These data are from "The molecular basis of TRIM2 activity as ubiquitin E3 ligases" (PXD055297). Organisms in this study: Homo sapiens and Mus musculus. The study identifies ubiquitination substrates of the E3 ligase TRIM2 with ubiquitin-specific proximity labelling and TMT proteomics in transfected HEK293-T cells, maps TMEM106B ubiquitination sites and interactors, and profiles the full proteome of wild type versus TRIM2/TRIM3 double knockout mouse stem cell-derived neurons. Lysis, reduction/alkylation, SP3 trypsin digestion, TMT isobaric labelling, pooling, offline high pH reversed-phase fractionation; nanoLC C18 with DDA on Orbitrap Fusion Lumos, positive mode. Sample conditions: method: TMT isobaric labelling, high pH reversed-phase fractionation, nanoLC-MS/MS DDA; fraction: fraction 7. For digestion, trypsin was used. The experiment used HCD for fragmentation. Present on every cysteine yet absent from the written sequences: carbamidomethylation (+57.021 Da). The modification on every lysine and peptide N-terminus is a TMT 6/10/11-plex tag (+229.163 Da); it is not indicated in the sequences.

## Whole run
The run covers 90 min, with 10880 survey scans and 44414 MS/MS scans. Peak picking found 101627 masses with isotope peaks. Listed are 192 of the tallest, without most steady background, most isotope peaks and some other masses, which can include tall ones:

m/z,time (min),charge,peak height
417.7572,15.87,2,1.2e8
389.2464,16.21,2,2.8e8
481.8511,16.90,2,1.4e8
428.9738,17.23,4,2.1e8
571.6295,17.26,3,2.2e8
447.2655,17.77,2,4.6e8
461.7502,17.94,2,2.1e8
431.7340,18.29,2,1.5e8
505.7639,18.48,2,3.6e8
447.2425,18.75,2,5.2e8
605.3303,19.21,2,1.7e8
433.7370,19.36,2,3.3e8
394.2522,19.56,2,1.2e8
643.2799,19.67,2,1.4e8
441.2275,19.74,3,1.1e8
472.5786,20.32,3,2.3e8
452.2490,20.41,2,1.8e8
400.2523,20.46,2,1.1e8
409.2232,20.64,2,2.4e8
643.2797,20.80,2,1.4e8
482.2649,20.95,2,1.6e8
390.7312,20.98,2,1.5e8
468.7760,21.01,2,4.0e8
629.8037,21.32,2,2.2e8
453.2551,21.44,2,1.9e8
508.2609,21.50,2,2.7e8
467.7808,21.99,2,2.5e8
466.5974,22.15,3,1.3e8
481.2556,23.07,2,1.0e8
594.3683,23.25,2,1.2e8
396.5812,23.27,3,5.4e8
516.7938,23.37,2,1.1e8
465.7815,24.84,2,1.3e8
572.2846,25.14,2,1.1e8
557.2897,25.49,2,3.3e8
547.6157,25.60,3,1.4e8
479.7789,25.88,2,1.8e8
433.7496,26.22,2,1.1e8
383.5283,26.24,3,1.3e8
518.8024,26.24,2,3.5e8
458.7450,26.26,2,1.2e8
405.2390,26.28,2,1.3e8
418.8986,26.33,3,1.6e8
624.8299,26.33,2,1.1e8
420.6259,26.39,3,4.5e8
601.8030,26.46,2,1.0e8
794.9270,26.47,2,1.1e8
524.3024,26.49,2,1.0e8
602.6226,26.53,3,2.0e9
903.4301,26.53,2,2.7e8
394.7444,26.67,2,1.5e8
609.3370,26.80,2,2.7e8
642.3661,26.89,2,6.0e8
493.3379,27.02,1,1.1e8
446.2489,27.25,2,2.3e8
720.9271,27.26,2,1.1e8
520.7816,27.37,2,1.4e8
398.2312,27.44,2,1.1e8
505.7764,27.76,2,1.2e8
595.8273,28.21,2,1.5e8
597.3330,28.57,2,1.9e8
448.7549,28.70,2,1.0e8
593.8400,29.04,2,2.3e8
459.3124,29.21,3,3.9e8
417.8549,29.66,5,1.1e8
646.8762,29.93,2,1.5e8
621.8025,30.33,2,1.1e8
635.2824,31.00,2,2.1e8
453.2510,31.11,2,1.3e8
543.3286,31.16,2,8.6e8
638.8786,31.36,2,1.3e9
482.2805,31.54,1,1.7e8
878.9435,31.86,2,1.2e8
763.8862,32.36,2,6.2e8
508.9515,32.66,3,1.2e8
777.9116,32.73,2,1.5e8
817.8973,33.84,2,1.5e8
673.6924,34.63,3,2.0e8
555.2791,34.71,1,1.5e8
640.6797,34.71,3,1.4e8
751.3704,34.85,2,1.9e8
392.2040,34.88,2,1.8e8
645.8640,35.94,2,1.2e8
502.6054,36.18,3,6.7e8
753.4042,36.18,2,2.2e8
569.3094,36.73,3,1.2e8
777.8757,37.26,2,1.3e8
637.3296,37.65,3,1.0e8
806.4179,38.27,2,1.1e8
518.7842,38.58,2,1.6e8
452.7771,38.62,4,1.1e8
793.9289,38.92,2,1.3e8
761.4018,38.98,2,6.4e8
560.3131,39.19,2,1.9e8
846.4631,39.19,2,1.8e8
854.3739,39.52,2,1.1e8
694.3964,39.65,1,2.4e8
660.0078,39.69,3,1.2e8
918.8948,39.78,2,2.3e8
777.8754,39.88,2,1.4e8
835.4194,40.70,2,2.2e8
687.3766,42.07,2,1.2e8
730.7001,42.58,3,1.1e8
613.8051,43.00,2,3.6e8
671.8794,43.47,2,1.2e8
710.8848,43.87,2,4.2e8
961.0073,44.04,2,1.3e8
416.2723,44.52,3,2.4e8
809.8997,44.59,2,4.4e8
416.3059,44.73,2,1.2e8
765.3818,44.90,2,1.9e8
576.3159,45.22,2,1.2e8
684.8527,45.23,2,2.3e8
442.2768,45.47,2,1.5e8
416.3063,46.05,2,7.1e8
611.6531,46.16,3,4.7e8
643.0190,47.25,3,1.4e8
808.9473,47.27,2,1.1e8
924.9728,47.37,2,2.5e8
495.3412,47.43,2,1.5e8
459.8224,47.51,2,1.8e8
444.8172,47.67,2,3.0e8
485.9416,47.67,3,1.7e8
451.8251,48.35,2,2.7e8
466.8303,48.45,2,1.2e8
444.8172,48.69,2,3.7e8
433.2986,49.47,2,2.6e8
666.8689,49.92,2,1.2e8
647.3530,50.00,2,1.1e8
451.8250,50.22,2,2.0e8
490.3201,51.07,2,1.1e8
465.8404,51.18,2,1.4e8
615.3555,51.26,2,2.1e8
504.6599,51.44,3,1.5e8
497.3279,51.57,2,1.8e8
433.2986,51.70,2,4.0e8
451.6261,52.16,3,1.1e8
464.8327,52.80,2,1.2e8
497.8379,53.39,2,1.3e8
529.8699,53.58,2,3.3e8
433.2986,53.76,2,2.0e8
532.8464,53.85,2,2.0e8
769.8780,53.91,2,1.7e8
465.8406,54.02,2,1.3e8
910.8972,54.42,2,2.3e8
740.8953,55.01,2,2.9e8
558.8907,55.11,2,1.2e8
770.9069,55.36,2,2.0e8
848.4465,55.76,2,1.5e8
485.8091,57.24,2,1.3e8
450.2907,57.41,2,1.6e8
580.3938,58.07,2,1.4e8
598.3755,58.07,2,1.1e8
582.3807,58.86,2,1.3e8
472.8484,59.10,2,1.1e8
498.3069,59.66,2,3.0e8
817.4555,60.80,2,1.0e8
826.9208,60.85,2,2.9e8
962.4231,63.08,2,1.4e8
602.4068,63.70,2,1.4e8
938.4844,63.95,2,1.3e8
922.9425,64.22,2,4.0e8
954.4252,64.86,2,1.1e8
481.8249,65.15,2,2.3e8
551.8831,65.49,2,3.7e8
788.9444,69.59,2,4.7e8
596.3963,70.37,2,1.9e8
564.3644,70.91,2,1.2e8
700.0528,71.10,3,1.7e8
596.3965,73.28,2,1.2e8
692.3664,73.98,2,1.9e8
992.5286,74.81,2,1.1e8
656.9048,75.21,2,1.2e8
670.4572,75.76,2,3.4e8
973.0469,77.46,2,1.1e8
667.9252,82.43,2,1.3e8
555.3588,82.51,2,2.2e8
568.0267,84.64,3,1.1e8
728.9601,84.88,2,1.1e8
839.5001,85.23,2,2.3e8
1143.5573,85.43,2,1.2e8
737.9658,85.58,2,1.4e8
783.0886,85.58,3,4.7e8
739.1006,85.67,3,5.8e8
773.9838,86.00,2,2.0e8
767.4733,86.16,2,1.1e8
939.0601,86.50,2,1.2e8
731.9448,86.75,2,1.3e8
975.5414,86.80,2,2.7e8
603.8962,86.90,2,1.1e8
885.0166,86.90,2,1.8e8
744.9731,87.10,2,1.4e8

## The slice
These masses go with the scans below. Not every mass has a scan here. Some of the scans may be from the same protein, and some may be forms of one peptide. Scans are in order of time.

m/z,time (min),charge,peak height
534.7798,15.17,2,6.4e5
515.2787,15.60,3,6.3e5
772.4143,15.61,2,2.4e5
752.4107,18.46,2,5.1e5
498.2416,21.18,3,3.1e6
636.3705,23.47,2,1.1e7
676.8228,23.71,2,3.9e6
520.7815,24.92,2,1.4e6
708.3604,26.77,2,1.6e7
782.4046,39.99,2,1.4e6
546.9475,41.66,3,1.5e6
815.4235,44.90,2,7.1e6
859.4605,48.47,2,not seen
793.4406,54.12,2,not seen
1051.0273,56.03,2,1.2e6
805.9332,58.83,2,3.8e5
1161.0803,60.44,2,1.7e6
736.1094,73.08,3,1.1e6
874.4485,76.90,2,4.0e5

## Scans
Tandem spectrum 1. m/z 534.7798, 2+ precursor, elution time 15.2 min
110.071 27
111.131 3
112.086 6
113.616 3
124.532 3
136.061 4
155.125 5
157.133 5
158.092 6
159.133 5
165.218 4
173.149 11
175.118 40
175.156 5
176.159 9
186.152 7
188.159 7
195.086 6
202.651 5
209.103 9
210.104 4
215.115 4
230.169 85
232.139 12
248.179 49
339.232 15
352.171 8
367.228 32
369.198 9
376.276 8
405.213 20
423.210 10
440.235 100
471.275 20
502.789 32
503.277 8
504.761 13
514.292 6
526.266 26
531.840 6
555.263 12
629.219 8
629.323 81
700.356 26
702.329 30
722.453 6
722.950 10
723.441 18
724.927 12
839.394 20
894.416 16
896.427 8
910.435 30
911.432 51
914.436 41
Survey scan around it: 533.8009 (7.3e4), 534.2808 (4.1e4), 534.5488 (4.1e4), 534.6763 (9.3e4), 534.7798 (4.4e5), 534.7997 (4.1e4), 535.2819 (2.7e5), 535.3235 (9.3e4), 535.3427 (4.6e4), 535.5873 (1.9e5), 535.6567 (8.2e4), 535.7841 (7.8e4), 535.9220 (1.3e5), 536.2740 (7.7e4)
Potential peptides:
#1 HFDAHGR 99%
From: Teneurin-3 (Tenm3, Q9WTS6)
Peak labels: 110.071 -> Imm-H | 112.086 -> Imm-R-NH3 | 158.092 -> y1-NH3+ | 175.118 -> y1+ | 195.086 -> int. HG | 209.103 -> int. AH | 215.115 -> y2-NH3+ | 230.169 -> tag ion | 232.139 -> y2+ | 339.232 -> a1+ | 352.171 -> y3-NH3+ | 367.228 -> b1+ | 369.198 -> y3+ | 423.210 -> y4-NH3+ | 440.235 -> y4+ | 514.292 -> b2+ | 526.266 -> precursor-NH3++ | 555.263 -> y5+ | 629.323 -> b3+ | 700.356 -> b4+ | 702.329 -> y6+

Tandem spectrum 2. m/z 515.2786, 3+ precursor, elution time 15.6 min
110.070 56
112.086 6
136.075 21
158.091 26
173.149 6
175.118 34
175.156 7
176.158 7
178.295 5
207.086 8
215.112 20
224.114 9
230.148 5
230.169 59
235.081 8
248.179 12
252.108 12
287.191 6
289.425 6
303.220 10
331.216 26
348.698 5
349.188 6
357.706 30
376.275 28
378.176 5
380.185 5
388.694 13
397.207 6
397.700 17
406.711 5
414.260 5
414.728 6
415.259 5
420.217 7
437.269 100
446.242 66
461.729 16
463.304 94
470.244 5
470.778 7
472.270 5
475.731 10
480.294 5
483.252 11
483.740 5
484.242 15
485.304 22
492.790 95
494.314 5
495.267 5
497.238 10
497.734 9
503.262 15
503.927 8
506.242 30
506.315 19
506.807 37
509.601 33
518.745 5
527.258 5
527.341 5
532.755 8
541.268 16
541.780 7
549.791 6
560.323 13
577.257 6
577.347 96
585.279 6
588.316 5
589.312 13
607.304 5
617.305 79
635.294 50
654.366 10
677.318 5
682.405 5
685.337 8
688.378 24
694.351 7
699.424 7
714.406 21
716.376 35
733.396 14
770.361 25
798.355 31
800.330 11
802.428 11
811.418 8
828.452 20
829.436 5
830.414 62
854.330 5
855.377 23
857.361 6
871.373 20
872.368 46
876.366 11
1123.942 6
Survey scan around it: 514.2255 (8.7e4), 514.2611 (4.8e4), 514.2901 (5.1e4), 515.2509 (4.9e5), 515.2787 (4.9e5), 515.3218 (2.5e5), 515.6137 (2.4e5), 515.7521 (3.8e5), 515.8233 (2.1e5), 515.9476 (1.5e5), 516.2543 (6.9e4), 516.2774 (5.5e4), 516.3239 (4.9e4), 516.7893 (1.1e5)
Potential peptides:
#1 TN(+0.98)GNVNHNSK 99%
From: E3 ubiquitin-protein ligase UHRF2 (Uhrf2, Q7TMI3)
Peak labels: 110.070 -> Imm-H | 224.114 -> int. NH-CO | 230.169 -> tag ion | 252.108 -> int. NH | 303.220 -> a1+ | 331.216 -> b1+ | 348.698 -> y4-H2O++ | 349.188 -> y4-NH3++ | 357.706 -> y4++ | 376.275 -> y1+ | 414.728 -> y5++ | 446.242 -> b2+ | 463.304 -> y2+ | 475.731 -> b7-NH3++ | 484.242 -> b7++ | 503.262 -> b3+ | 509.601 -> precursor-NH3+++ | 532.755 -> b8-NH3++ | 541.268 -> b8++ | 549.791 -> y8++ | 560.323 -> y3-NH3+ | 577.347 -> y3+ | 589.312 -> a4+ | 607.304 -> y9++ | 617.305 -> b4+ | 688.378 -> a5+ | 714.406 -> y4+ | 716.376 -> b5+ | 811.418 -> y5-NH3+ | 828.452 -> y5+ | 830.414 -> b6+

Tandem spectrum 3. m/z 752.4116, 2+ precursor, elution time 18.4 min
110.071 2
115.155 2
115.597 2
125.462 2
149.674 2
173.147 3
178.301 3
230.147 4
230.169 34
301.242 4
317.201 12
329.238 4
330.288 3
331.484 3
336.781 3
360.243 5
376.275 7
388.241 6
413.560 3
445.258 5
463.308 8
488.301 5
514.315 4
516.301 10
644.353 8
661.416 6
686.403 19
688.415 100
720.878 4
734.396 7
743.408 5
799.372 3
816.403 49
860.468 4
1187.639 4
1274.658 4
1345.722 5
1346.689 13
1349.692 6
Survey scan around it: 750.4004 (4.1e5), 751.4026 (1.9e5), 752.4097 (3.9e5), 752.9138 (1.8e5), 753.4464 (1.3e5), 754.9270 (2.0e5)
Potential peptides:
#1 SAGAQGDPQSK 99%
From: IQ motif and SEC7 domain-containing protein 3 (Iqsec3, Q3TES0)
Peak labels: 230.169 -> tag ion | 317.201 -> b1+ | 360.243 -> a2+ | 376.275 -> y1+ | 388.241 -> b2+ | 445.258 -> b3+ | 463.308 -> y2+ | 488.301 -> a4+ | 516.301 -> b4+ | 644.353 -> b5+ | 688.415 -> y4+ | 743.408 -> precursor-H2O++ | 799.372 -> b7-NH3+ | 816.403 -> b7+ | 860.468 -> y6+ | 1187.639 -> y10+

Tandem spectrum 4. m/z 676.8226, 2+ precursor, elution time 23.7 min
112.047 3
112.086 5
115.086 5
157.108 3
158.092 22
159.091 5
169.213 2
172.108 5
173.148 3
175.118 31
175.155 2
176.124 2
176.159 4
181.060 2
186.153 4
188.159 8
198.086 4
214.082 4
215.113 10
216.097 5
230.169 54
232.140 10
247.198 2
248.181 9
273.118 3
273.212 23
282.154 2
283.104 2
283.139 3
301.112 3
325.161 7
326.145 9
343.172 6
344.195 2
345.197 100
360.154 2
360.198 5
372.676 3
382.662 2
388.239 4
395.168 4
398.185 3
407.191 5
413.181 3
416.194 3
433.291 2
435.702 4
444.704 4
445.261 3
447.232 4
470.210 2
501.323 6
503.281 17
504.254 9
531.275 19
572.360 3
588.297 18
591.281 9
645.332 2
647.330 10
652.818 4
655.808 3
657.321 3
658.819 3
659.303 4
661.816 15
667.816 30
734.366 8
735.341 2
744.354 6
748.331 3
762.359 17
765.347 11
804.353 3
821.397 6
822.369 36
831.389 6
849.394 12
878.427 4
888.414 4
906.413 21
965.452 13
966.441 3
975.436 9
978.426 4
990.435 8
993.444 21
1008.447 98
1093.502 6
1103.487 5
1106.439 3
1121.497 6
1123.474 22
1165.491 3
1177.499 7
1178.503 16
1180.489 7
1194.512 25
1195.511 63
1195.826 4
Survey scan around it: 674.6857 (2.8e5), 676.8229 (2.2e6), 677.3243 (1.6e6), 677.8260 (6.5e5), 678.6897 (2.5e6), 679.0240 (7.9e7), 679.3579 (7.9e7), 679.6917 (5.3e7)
Potential peptides:
#1 DWGSSSGSQGR 99%
From: Disks large homolog 4 (Dlg4, Q62108)
Peak labels: 112.086 -> Imm-R-NH3 | 157.108 -> y1-H2O+ | 158.092 -> y1-NH3+ | 159.091 -> Imm-W | 175.118 -> y1+ | 176.124 -> y1+ isotope | 198.086 -> int. SQ-H2O | 215.113 -> y2-NH3+ | 216.097 -> int. SQ | 230.169 -> tag ion | 232.140 -> y2+ | 273.118 -> int. GSQ | 343.172 -> y3-NH3+ | 345.197 -> b1+ | 360.198 -> y3+ | 447.232 -> y4+ | 503.281 -> a2+ | 504.254 -> y5+ | 531.275 -> b2+ | 588.297 -> b3+ | 591.281 -> y6+ | 657.321 -> b4-H2O+ | 667.816 -> precursor-H2O++ | 734.366 -> a5+ | 744.354 -> b5-H2O+ | 762.359 -> b5+ | 765.347 -> y8+ | 804.353 -> y9-H2O+ | 821.397 -> a6+ | 822.369 -> y9+ | 831.389 -> b6-H2O+ | 849.394 -> b6+ | 906.413 -> b7+ | 965.452 -> a8+ | 975.436 -> b8-H2O+ | 990.435 -> y10-H2O+ | 993.444 -> b8+ | 1008.447 -> y10+ | 1093.502 -> a9+ | 1103.487 -> b9-H2O+ | 1121.497 -> b9+

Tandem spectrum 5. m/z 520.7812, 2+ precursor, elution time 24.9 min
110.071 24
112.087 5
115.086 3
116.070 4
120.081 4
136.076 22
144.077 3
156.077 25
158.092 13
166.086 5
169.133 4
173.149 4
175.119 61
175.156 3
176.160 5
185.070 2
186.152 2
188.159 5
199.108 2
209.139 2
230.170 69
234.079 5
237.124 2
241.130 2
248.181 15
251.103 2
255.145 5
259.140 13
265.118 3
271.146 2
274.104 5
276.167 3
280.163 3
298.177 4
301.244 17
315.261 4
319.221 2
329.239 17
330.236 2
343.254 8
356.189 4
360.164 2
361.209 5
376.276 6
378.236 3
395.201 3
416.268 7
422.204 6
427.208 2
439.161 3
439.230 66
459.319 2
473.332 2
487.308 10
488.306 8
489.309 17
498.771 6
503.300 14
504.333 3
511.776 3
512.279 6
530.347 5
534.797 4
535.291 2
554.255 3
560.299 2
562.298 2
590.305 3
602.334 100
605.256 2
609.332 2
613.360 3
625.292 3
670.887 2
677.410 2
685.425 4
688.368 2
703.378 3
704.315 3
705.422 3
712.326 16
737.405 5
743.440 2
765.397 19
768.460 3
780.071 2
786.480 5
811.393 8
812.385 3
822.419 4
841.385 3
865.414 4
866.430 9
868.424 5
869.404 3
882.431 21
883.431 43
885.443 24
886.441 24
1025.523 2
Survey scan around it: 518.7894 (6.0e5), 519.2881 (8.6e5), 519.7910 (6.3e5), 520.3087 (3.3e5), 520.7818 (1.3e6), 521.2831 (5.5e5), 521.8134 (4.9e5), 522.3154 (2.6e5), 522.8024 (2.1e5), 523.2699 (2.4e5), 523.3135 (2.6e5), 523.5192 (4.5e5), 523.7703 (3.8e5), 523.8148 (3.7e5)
Potential peptides:
#1 VSADYTR 99%
From: Puromycin-sensitive aminopeptidase (Npepps, Q11011) (or a close relative)
Peak labels: 112.087 -> Imm-R-NH3 | 136.076 -> Imm-Y | 158.092 -> y1-NH3+ | 175.119 -> y1+ | 230.170 -> tag ion | 237.124 -> int. YT-CO | 259.140 -> y2-NH3+ | 265.118 -> int. YT | 274.104 -> int. SAD | 276.167 -> y2+ | 301.244 -> a1+ | 329.239 -> b1+ | 416.268 -> b2+ | 422.204 -> y3-NH3+ | 439.230 -> y3+ | 487.308 -> b3+ | 511.776 -> precursor-H2O++ | 554.255 -> y4+ | 602.334 -> b4+ | 625.292 -> y5+ | 712.326 -> y6+ | 737.405 -> a5+ | 765.397 -> b5+

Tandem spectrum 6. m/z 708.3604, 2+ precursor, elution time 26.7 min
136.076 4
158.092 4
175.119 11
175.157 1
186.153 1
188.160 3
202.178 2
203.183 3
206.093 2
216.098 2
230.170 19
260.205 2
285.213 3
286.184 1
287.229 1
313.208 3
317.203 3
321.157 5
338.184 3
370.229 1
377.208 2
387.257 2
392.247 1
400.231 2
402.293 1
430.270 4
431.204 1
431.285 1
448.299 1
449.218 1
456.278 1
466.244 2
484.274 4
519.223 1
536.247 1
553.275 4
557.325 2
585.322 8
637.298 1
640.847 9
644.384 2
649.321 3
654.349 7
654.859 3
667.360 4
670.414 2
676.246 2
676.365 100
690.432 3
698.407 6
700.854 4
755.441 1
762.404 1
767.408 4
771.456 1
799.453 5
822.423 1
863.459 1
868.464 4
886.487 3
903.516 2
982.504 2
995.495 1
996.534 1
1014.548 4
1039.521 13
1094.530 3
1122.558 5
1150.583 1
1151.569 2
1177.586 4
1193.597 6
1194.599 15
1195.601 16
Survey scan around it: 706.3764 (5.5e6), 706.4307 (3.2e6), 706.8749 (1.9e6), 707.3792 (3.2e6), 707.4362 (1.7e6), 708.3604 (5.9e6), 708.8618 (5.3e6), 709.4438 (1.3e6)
Potential peptides:
#1 M(+15.99)GNTLTSQYR 99%
From: Embigin (Emb, P21995)
Peak labels: 136.076 -> Imm-Y | 158.092 -> y1-NH3+ | 175.119 -> y1+ | 230.170 -> tag ion | 321.157 -> y2-NH3+ | 338.184 -> y2+ | 370.229 -> b2-CH4SO+ | 377.208 -> b1+ | 449.218 -> y3-NH3+ | 466.244 -> y3+ | 484.274 -> b3-CH4SO+ | 536.247 -> y4-NH3+ | 553.275 -> y4+ | 585.322 -> b4-CH4SO+ | 637.298 -> y5-NH3+ | 649.321 -> b4+ | 676.365 -> precursor-CH4SO++ | 698.407 -> b5-CH4SO+ | 762.404 -> b5+ | 767.408 -> y6+ | 799.453 -> b6-CH4SO+ | 863.459 -> b6+ | 868.464 -> y7+ | 886.487 -> b7-CH4SO+ | 982.504 -> y8+ | 1014.548 -> b8-CH4SO+ | 1039.521 -> y9+

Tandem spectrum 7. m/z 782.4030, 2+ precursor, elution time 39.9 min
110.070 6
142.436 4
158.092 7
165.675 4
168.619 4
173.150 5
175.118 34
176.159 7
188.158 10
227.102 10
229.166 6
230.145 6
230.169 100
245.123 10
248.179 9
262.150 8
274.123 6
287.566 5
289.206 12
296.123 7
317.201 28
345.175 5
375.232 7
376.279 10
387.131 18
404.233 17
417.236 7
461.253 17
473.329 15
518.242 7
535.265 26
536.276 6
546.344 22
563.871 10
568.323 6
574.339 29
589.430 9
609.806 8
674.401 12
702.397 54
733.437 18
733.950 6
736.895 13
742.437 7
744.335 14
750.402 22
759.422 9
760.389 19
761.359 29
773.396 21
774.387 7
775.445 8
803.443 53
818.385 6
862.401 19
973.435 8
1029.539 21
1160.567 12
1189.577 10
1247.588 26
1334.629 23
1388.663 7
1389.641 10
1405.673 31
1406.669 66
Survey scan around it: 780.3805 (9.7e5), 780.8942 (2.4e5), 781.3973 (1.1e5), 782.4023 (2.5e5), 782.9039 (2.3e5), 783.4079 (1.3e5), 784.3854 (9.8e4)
Potential peptides:
#1 SSGLQTPECLSR 99%
From: Forkhead box protein K1 (Foxk1, P42128)
Peak labels: 158.092 -> y1-NH3+ | 175.118 -> y1+ | 227.102 -> int. PE | 230.169 -> tag ion | 245.123 -> y2-NH3+ | 262.150 -> y2+ | 274.123 -> int. CL | 289.206 -> a1+ | 317.201 -> b1+ | 375.232 -> y3+ | 387.131 -> int. PEC | 404.233 -> b2+ | 461.253 -> b3+ | 518.242 -> y4-NH3+ | 535.265 -> y4+ | 546.344 -> a4+ | 574.339 -> b4+ | 674.401 -> a5+ | 702.397 -> b5+ | 744.335 -> y6-NH3+ | 761.359 -> y6+ | 773.396 -> precursor-H2O++ | 775.445 -> a6+ | 803.443 -> b6+ | 862.401 -> y7+ | 973.435 -> y8-NH3+ | 1029.539 -> b8+ | 1160.567 -> y10+ | 1189.577 -> b9+ | 1247.588 -> y11+

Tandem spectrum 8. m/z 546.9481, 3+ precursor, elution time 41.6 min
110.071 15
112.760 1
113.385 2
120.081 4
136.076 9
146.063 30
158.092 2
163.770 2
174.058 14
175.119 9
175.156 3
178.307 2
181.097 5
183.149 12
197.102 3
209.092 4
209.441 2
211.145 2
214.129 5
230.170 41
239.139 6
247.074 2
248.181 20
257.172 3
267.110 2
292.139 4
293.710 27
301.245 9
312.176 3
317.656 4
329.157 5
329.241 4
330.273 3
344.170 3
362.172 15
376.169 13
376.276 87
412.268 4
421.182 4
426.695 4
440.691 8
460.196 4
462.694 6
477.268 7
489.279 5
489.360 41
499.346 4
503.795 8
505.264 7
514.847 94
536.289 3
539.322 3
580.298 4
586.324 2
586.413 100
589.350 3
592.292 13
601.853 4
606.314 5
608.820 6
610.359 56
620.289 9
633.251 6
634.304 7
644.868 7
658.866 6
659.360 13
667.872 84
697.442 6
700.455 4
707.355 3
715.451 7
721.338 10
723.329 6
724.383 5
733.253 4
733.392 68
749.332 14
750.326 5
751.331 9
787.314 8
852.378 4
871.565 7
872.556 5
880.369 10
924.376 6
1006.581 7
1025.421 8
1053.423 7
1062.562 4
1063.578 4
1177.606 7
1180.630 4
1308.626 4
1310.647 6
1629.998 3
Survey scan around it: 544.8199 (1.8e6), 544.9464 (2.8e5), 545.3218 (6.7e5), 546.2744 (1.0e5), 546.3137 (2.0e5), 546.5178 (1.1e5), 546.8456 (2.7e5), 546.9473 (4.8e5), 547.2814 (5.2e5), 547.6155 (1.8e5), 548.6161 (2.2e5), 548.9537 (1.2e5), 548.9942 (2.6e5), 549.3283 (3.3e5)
Potential peptides: unassigned

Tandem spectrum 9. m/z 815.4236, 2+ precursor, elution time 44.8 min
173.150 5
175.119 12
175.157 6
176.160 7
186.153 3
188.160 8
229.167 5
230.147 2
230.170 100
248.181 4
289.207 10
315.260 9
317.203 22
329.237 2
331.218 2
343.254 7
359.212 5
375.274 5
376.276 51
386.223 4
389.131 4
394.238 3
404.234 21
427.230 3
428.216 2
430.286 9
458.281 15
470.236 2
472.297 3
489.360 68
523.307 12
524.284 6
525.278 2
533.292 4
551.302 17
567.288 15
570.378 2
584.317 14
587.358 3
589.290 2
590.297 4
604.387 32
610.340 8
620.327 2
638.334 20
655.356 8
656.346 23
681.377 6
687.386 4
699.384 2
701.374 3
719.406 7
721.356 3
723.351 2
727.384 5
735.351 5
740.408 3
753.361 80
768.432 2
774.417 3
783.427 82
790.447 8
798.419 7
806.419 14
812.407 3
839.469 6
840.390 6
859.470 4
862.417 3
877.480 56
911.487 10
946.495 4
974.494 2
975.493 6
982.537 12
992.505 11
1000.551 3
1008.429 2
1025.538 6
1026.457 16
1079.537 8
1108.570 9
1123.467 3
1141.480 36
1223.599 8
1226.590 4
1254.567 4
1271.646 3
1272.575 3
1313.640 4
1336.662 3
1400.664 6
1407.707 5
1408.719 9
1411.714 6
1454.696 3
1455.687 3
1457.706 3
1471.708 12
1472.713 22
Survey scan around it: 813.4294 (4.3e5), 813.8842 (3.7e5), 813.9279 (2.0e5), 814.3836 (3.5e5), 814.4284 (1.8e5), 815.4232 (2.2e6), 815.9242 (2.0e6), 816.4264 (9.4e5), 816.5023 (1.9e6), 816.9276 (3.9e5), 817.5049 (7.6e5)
Potential peptides:
#1 SSFSNSADDIK at M+1 90%
Peak labels: 230.170 -> tag ion | 289.207 -> a1+ | 317.203 -> b1+ | 376.276 -> y1+ | 386.223 -> b2-H2O+ | 389.131 -> int. SADD | 404.234 -> b2+ | 489.360 -> y2+ | 523.307 -> a3+ | 533.292 -> b3-H2O+ | 551.302 -> b3+ | 587.358 -> y3-NH3+ | 604.387 -> y3+ | 610.340 -> a4+ | 620.327 -> b4-H2O+ | 638.334 -> b4+ | 719.406 -> y4+ | 735.351 -> b5-NH3+ | 790.447 -> y5+ | 806.419 -> precursor-NH3++ | 859.470 -> y6-H2O+ | 877.480 -> y6+ | 974.494 -> y7-NH3+ | 975.493 -> y7-NH3+ isotope | 1123.467 -> b9-NH3+

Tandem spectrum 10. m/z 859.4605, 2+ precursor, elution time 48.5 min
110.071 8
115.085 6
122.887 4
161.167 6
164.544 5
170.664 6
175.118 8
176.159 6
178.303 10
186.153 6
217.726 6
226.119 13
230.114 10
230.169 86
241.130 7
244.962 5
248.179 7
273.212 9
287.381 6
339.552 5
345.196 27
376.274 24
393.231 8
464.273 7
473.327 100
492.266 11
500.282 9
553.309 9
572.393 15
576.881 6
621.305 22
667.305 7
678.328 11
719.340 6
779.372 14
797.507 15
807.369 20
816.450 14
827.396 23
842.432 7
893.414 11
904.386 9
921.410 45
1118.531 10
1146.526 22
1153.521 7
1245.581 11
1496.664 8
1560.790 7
Potential peptides:
#1 DFEGENPQVPK 99%
From: Ephrin-A3 (Efna3, O08545)
Peak labels: 226.119 -> int. PQ | 230.169 -> tag ion | 345.196 -> b1+ | 376.274 -> y1+ | 464.273 -> a2+ | 473.327 -> y2+ | 492.266 -> b2+ | 572.393 -> y3+ | 621.305 -> b3+ | 678.328 -> b4+ | 779.372 -> a5+ | 797.507 -> y5+ | 807.369 -> b5+ | 893.414 -> a6+ | 904.386 -> b6-NH3+ | 921.410 -> b6+ | 1118.531 -> a8+ | 1146.526 -> b8+ | 1245.581 -> b9+

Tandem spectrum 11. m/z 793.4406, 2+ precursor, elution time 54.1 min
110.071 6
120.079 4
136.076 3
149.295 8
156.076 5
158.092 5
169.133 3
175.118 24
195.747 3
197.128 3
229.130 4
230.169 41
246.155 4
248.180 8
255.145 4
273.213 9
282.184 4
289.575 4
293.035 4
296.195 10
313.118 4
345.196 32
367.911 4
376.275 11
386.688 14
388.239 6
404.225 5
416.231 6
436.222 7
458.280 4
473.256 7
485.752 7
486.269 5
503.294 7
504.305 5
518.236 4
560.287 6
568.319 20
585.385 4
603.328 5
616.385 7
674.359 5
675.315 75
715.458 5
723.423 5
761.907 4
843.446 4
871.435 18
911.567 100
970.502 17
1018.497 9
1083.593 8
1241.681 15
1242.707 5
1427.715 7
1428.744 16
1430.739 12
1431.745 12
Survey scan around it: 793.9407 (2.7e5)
Potential peptides:
#1 N(+0.98)AGSDPVVIVSAAR 99%
From: Acetyl-CoA acetyltransferase, cytosolic (Acat2, Q8CAY6)
Peak labels: 158.092 -> y1-NH3+ | 169.133 -> int. PV-CO | 175.118 -> y1+ | 197.128 -> int. PV | 229.130 -> y2-NH3+ | 230.169 -> tag ion | 246.155 -> y2+ | 296.195 -> int. PVV | 345.196 -> b1+ | 388.239 -> a2+ | 404.225 -> y4+ | 416.231 -> b2+ | 473.256 -> b3+ | 486.269 -> y5-NH3+ | 503.294 -> y5+ | 560.287 -> b4+ | 616.385 -> y6+ | 675.315 -> b5+ | 843.446 -> a7+ | 871.435 -> b7+ | 911.567 -> y9+ | 970.502 -> b8+ | 1083.593 -> b9+ | 1241.681 -> y13+

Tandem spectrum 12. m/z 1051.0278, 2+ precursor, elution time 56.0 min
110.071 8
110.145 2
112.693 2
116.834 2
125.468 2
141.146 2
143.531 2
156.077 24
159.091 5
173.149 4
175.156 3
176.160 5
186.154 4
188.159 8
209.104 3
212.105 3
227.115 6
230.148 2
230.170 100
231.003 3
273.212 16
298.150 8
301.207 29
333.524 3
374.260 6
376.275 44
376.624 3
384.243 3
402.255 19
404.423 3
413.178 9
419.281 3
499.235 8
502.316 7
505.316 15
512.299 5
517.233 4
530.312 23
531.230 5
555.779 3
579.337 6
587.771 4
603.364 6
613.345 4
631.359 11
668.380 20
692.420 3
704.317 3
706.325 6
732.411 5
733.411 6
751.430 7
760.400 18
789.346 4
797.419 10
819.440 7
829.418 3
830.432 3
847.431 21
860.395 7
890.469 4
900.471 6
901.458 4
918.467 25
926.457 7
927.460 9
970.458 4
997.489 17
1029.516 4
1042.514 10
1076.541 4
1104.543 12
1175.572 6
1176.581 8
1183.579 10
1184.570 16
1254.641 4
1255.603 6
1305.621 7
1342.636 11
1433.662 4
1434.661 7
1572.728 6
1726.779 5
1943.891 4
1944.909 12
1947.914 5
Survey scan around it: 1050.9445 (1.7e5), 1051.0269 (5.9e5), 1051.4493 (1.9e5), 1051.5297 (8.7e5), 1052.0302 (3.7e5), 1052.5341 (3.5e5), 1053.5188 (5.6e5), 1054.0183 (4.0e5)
Potential peptides:
#1 ATQTESAWAEEYEK 99%
From: Protein FAM117B (Fam117b, Q3U3E2)
Peak labels: 159.091 -> Imm-W | 230.170 -> tag ion | 273.212 -> a1+ | 301.207 -> b1+ | 374.260 -> a2+ | 376.275 -> y1+ | 384.243 -> b2-H2O+ | 402.255 -> b2+ | 502.316 -> a3+ | 505.316 -> y2+ | 512.299 -> b3-H2O+ | 530.312 -> b3+ | 603.364 -> a4+ | 613.345 -> b4-H2O+ | 631.359 -> b4+ | 668.380 -> y3+ | 760.400 -> b5+ | 797.419 -> y4+ | 819.440 -> a6+ | 829.418 -> b6-H2O+ | 847.431 -> b6+ | 890.469 -> a7+ | 900.471 -> b7-H2O+ | 901.458 -> b7-NH3+ | 918.467 -> b7+ | 926.457 -> y5+ | 927.460 -> y5+ isotope | 997.489 -> y6+ | 1042.514 -> precursor-NH3++ | 1104.543 -> b8+ | 1175.572 -> b9+ | 1176.581 -> b9+ isotope | 1183.579 -> y7+ | 1433.662 -> b11+

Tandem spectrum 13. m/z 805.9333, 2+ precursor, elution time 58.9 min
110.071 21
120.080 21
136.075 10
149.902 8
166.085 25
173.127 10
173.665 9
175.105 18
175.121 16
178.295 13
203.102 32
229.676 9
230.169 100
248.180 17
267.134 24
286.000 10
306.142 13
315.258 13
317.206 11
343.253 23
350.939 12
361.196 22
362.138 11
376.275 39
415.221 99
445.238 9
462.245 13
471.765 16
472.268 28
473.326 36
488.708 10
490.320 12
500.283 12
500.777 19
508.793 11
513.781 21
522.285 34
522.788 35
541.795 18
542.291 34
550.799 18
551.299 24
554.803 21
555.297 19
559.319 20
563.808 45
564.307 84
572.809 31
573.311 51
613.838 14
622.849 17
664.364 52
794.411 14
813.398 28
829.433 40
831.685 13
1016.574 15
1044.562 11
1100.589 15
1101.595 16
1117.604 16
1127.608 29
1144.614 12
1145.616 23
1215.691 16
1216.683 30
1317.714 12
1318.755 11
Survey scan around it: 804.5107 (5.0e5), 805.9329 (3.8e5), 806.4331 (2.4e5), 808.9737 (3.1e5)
Potential peptides: no confident match

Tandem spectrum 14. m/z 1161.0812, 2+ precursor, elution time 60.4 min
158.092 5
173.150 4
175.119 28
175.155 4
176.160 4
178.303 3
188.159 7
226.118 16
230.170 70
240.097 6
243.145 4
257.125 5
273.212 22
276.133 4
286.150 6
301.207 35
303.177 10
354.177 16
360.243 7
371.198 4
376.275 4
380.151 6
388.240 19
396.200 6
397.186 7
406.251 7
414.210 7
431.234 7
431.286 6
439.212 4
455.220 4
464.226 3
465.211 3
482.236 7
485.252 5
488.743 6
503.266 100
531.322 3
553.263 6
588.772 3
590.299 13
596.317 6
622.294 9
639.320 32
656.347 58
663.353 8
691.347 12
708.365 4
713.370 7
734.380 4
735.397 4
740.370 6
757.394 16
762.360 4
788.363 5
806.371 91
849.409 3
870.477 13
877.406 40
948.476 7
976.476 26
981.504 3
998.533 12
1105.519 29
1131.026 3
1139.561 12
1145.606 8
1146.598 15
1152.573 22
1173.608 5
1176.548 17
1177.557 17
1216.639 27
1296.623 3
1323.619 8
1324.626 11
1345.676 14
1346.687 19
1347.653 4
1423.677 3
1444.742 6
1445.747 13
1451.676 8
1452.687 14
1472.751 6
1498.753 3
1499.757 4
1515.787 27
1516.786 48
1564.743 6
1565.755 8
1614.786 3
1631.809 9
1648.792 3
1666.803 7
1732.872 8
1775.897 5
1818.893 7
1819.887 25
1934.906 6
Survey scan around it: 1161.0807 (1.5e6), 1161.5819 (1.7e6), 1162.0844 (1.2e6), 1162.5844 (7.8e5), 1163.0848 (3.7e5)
Potential peptides:
#1 ASDSTDAVEAFQLTPQQQR 99%
From: E3 ubiquitin-protein ligase UHRF2 (Uhrf2, Q7TMI3)
Peak labels: 158.092 -> y1-NH3+ | 175.119 -> y1+ | 226.118 -> int. PQ | 230.170 -> tag ion | 257.125 -> int. QQ | 273.212 -> a1+ | 276.133 -> int. FQ | 286.150 -> y2-NH3+ | 301.207 -> b1+ | 303.177 -> y2+ | 354.177 -> int. PQQ | 360.243 -> a2+ | 388.240 -> b2+ | 414.210 -> y3-NH3+ | 431.234 -> y3+ | 455.220 -> int. TPQQ | 482.236 -> int. PQQQ | 485.252 -> b3-H2O+ | 503.266 -> b3+ | 590.299 -> b4+ | 639.320 -> y5-NH3+ | 656.347 -> y5+ | 663.353 -> a5+ | 691.347 -> b5+ | 740.370 -> y6-NH3+ | 757.394 -> y6+ | 788.363 -> b6-H2O+ | 806.371 -> b6+ | 849.409 -> a7+ | 870.477 -> y7+ | 877.406 -> b7+ | 948.476 -> a8+ | 976.476 -> b8+ | 981.504 -> y8-NH3+ | 998.533 -> y8+ | 1105.519 -> b9+ | 1145.606 -> y9+ | 1152.573 -> precursor-NH3++ | 1176.548 -> b10+ | 1177.557 -> b10+ isotope | 1216.639 -> y10+ | 1323.619 -> b11+ | 1324.626 -> b11+ isotope | 1345.676 -> y11+ | 1346.687 -> y11+ isotope | 1423.677 -> a12+ | 1444.742 -> y12+ | 1451.676 -> b12+ | 1452.687 -> b12+ isotope | 1498.753 -> y13-NH3+ | 1499.757 -> y13-NH3+ isotope | 1515.787 -> y13+ | 1516.786 -> y13+ isotope | 1648.792 -> b14-NH3+ | 1818.893 -> y16+

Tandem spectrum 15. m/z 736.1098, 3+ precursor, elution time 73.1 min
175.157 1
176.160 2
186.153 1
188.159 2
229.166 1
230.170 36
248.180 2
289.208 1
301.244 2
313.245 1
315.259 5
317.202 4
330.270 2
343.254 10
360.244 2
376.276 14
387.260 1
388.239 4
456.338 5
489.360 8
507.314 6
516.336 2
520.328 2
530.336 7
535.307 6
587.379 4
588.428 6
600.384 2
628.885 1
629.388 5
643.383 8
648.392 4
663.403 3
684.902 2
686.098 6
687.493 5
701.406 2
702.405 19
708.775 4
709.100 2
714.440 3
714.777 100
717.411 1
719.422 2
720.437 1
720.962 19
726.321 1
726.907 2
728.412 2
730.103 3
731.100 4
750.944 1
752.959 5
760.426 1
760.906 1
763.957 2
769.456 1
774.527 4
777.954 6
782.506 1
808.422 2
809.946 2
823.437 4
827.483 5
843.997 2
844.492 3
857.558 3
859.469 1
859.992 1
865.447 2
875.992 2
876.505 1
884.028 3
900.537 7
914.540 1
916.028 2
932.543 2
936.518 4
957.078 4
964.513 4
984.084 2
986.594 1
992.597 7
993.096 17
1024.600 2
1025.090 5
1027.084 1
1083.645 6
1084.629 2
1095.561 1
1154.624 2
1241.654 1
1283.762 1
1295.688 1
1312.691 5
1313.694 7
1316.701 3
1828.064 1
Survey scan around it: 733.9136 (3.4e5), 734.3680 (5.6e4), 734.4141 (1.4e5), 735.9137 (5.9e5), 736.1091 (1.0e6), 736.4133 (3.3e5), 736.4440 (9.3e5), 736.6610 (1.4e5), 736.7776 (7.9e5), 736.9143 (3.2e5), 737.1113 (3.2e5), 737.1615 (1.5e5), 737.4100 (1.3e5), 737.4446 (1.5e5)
Potential peptides:
#1 ILMDKPEM(+15.99)SVVLK 99%
From: Puromycin-sensitive aminopeptidase (Npepps, Q11011)
Peak labels: 230.170 -> tag ion | 315.259 -> a1+ | 343.254 -> b1+ | 376.276 -> y1+ | 456.338 -> b2+ | 489.360 -> y2+ | 530.336 -> b5++ | 587.379 -> b3+ | 588.428 -> y3+ | 643.383 -> b7++ | 687.493 -> y4+ | 702.405 -> b4+ | 714.777 -> precursor-CH4SO+++ | 720.962 -> y9-CH4SO++ | 730.103 -> precursor-H2O+++ | 752.959 -> y9++ | 774.527 -> y5+ | 809.946 -> b10++ | 843.997 -> y11-CH4SO++ | 844.492 -> y11-CH4SO++ isotope | 875.992 -> y11++ | 900.537 -> y12-CH4SO++ | 916.028 -> b12++ | 932.543 -> y12++
Probable second peptide in the scan: SAFLCGVMK (2+, m/z 735.91): 388.239 -> b2+ | 507.314 -> y2+ | 535.307 -> b3+ | 648.392 -> b4+ | 663.403 -> y4+ | 808.422 -> b5+ | 823.437 -> y5+ | 865.447 -> b6+ | 936.518 -> y6+ | 964.513 -> b7+ | 1154.624 -> y8+

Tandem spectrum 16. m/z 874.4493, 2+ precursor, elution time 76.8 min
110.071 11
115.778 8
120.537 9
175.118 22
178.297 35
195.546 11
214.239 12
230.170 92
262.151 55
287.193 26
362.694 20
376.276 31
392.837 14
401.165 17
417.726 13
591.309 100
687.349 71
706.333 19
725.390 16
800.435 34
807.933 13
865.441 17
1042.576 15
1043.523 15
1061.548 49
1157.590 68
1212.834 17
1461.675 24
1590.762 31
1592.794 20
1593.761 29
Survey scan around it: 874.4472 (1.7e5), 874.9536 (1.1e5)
Potential peptides:
#1 GPSTDLLEDLSESR 99%
From: Transcription factor GATA-6 (Gata6, Q61169)
Peak labels: 175.118 -> y1+ | 230.170 -> tag ion | 262.151 -> y2+ | 287.193 -> b1+ | 401.165 -> int. PSTD | 591.309 -> y5+ | 687.349 -> b5+ | 706.333 -> y6+ | 800.435 -> b6+ | 865.441 -> precursor-H2O++ | 1043.523 -> y9-H2O+ | 1061.548 -> y9+ | 1157.590 -> b9+

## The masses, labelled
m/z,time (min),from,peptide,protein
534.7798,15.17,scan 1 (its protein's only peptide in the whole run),HFDAHGR,Tenm3 (rests on one peptide)
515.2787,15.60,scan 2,TN(+0.98)GNVNHNSK,Uhrf2
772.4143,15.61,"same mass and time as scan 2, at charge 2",TN(+0.98)GNVNHNSK,Uhrf2
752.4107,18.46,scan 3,SAGAQGDPQSK,Iqsec3
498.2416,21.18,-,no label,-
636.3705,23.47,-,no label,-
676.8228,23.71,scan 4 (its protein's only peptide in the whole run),DWGSSSGSQGR,Dlg4 (rests on one peptide)
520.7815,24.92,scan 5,VSADYTR,Npepps (or a close relative)
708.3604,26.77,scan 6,M(+15.99)GNTLTSQYR,Emb
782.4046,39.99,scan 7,SSGLQTPECLSR,Foxk1
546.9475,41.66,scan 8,no label,-
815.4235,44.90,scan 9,SSFSNSADDIK at M+1,-
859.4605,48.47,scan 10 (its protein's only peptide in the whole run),DFEGENPQVPK,Efna3 (rests on one peptide)
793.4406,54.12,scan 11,N(+0.98)AGSDPVVIVSAAR,Acat2
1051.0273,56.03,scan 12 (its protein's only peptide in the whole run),ATQTESAWAEEYEK,Fam117b (rests on one peptide)
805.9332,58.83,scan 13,no label,-
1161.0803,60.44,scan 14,ASDSTDAVEAFQLTPQQQR,Uhrf2
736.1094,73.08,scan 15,ILMDKPEM(+15.99)SVVLK,Npepps
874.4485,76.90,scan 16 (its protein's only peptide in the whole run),GPSTDLLEDLSESR,Gata6 (rests on one peptide)

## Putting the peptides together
- Scans 2 and 14: 2 peptides of E3 ubiquitin-protein ligase UHRF2 (Uhrf2, Q7TMI3). These scans cover residues 175-184 and 681-699 of its 803 residues.
- Scans 5 and 15: 2 peptides of Puromycin-sensitive aminopeptidase (Npepps, Q11011). These scans cover residues 401-407 and 560-572 of its 920 residues. 1 of the peptides could also come from a close relative.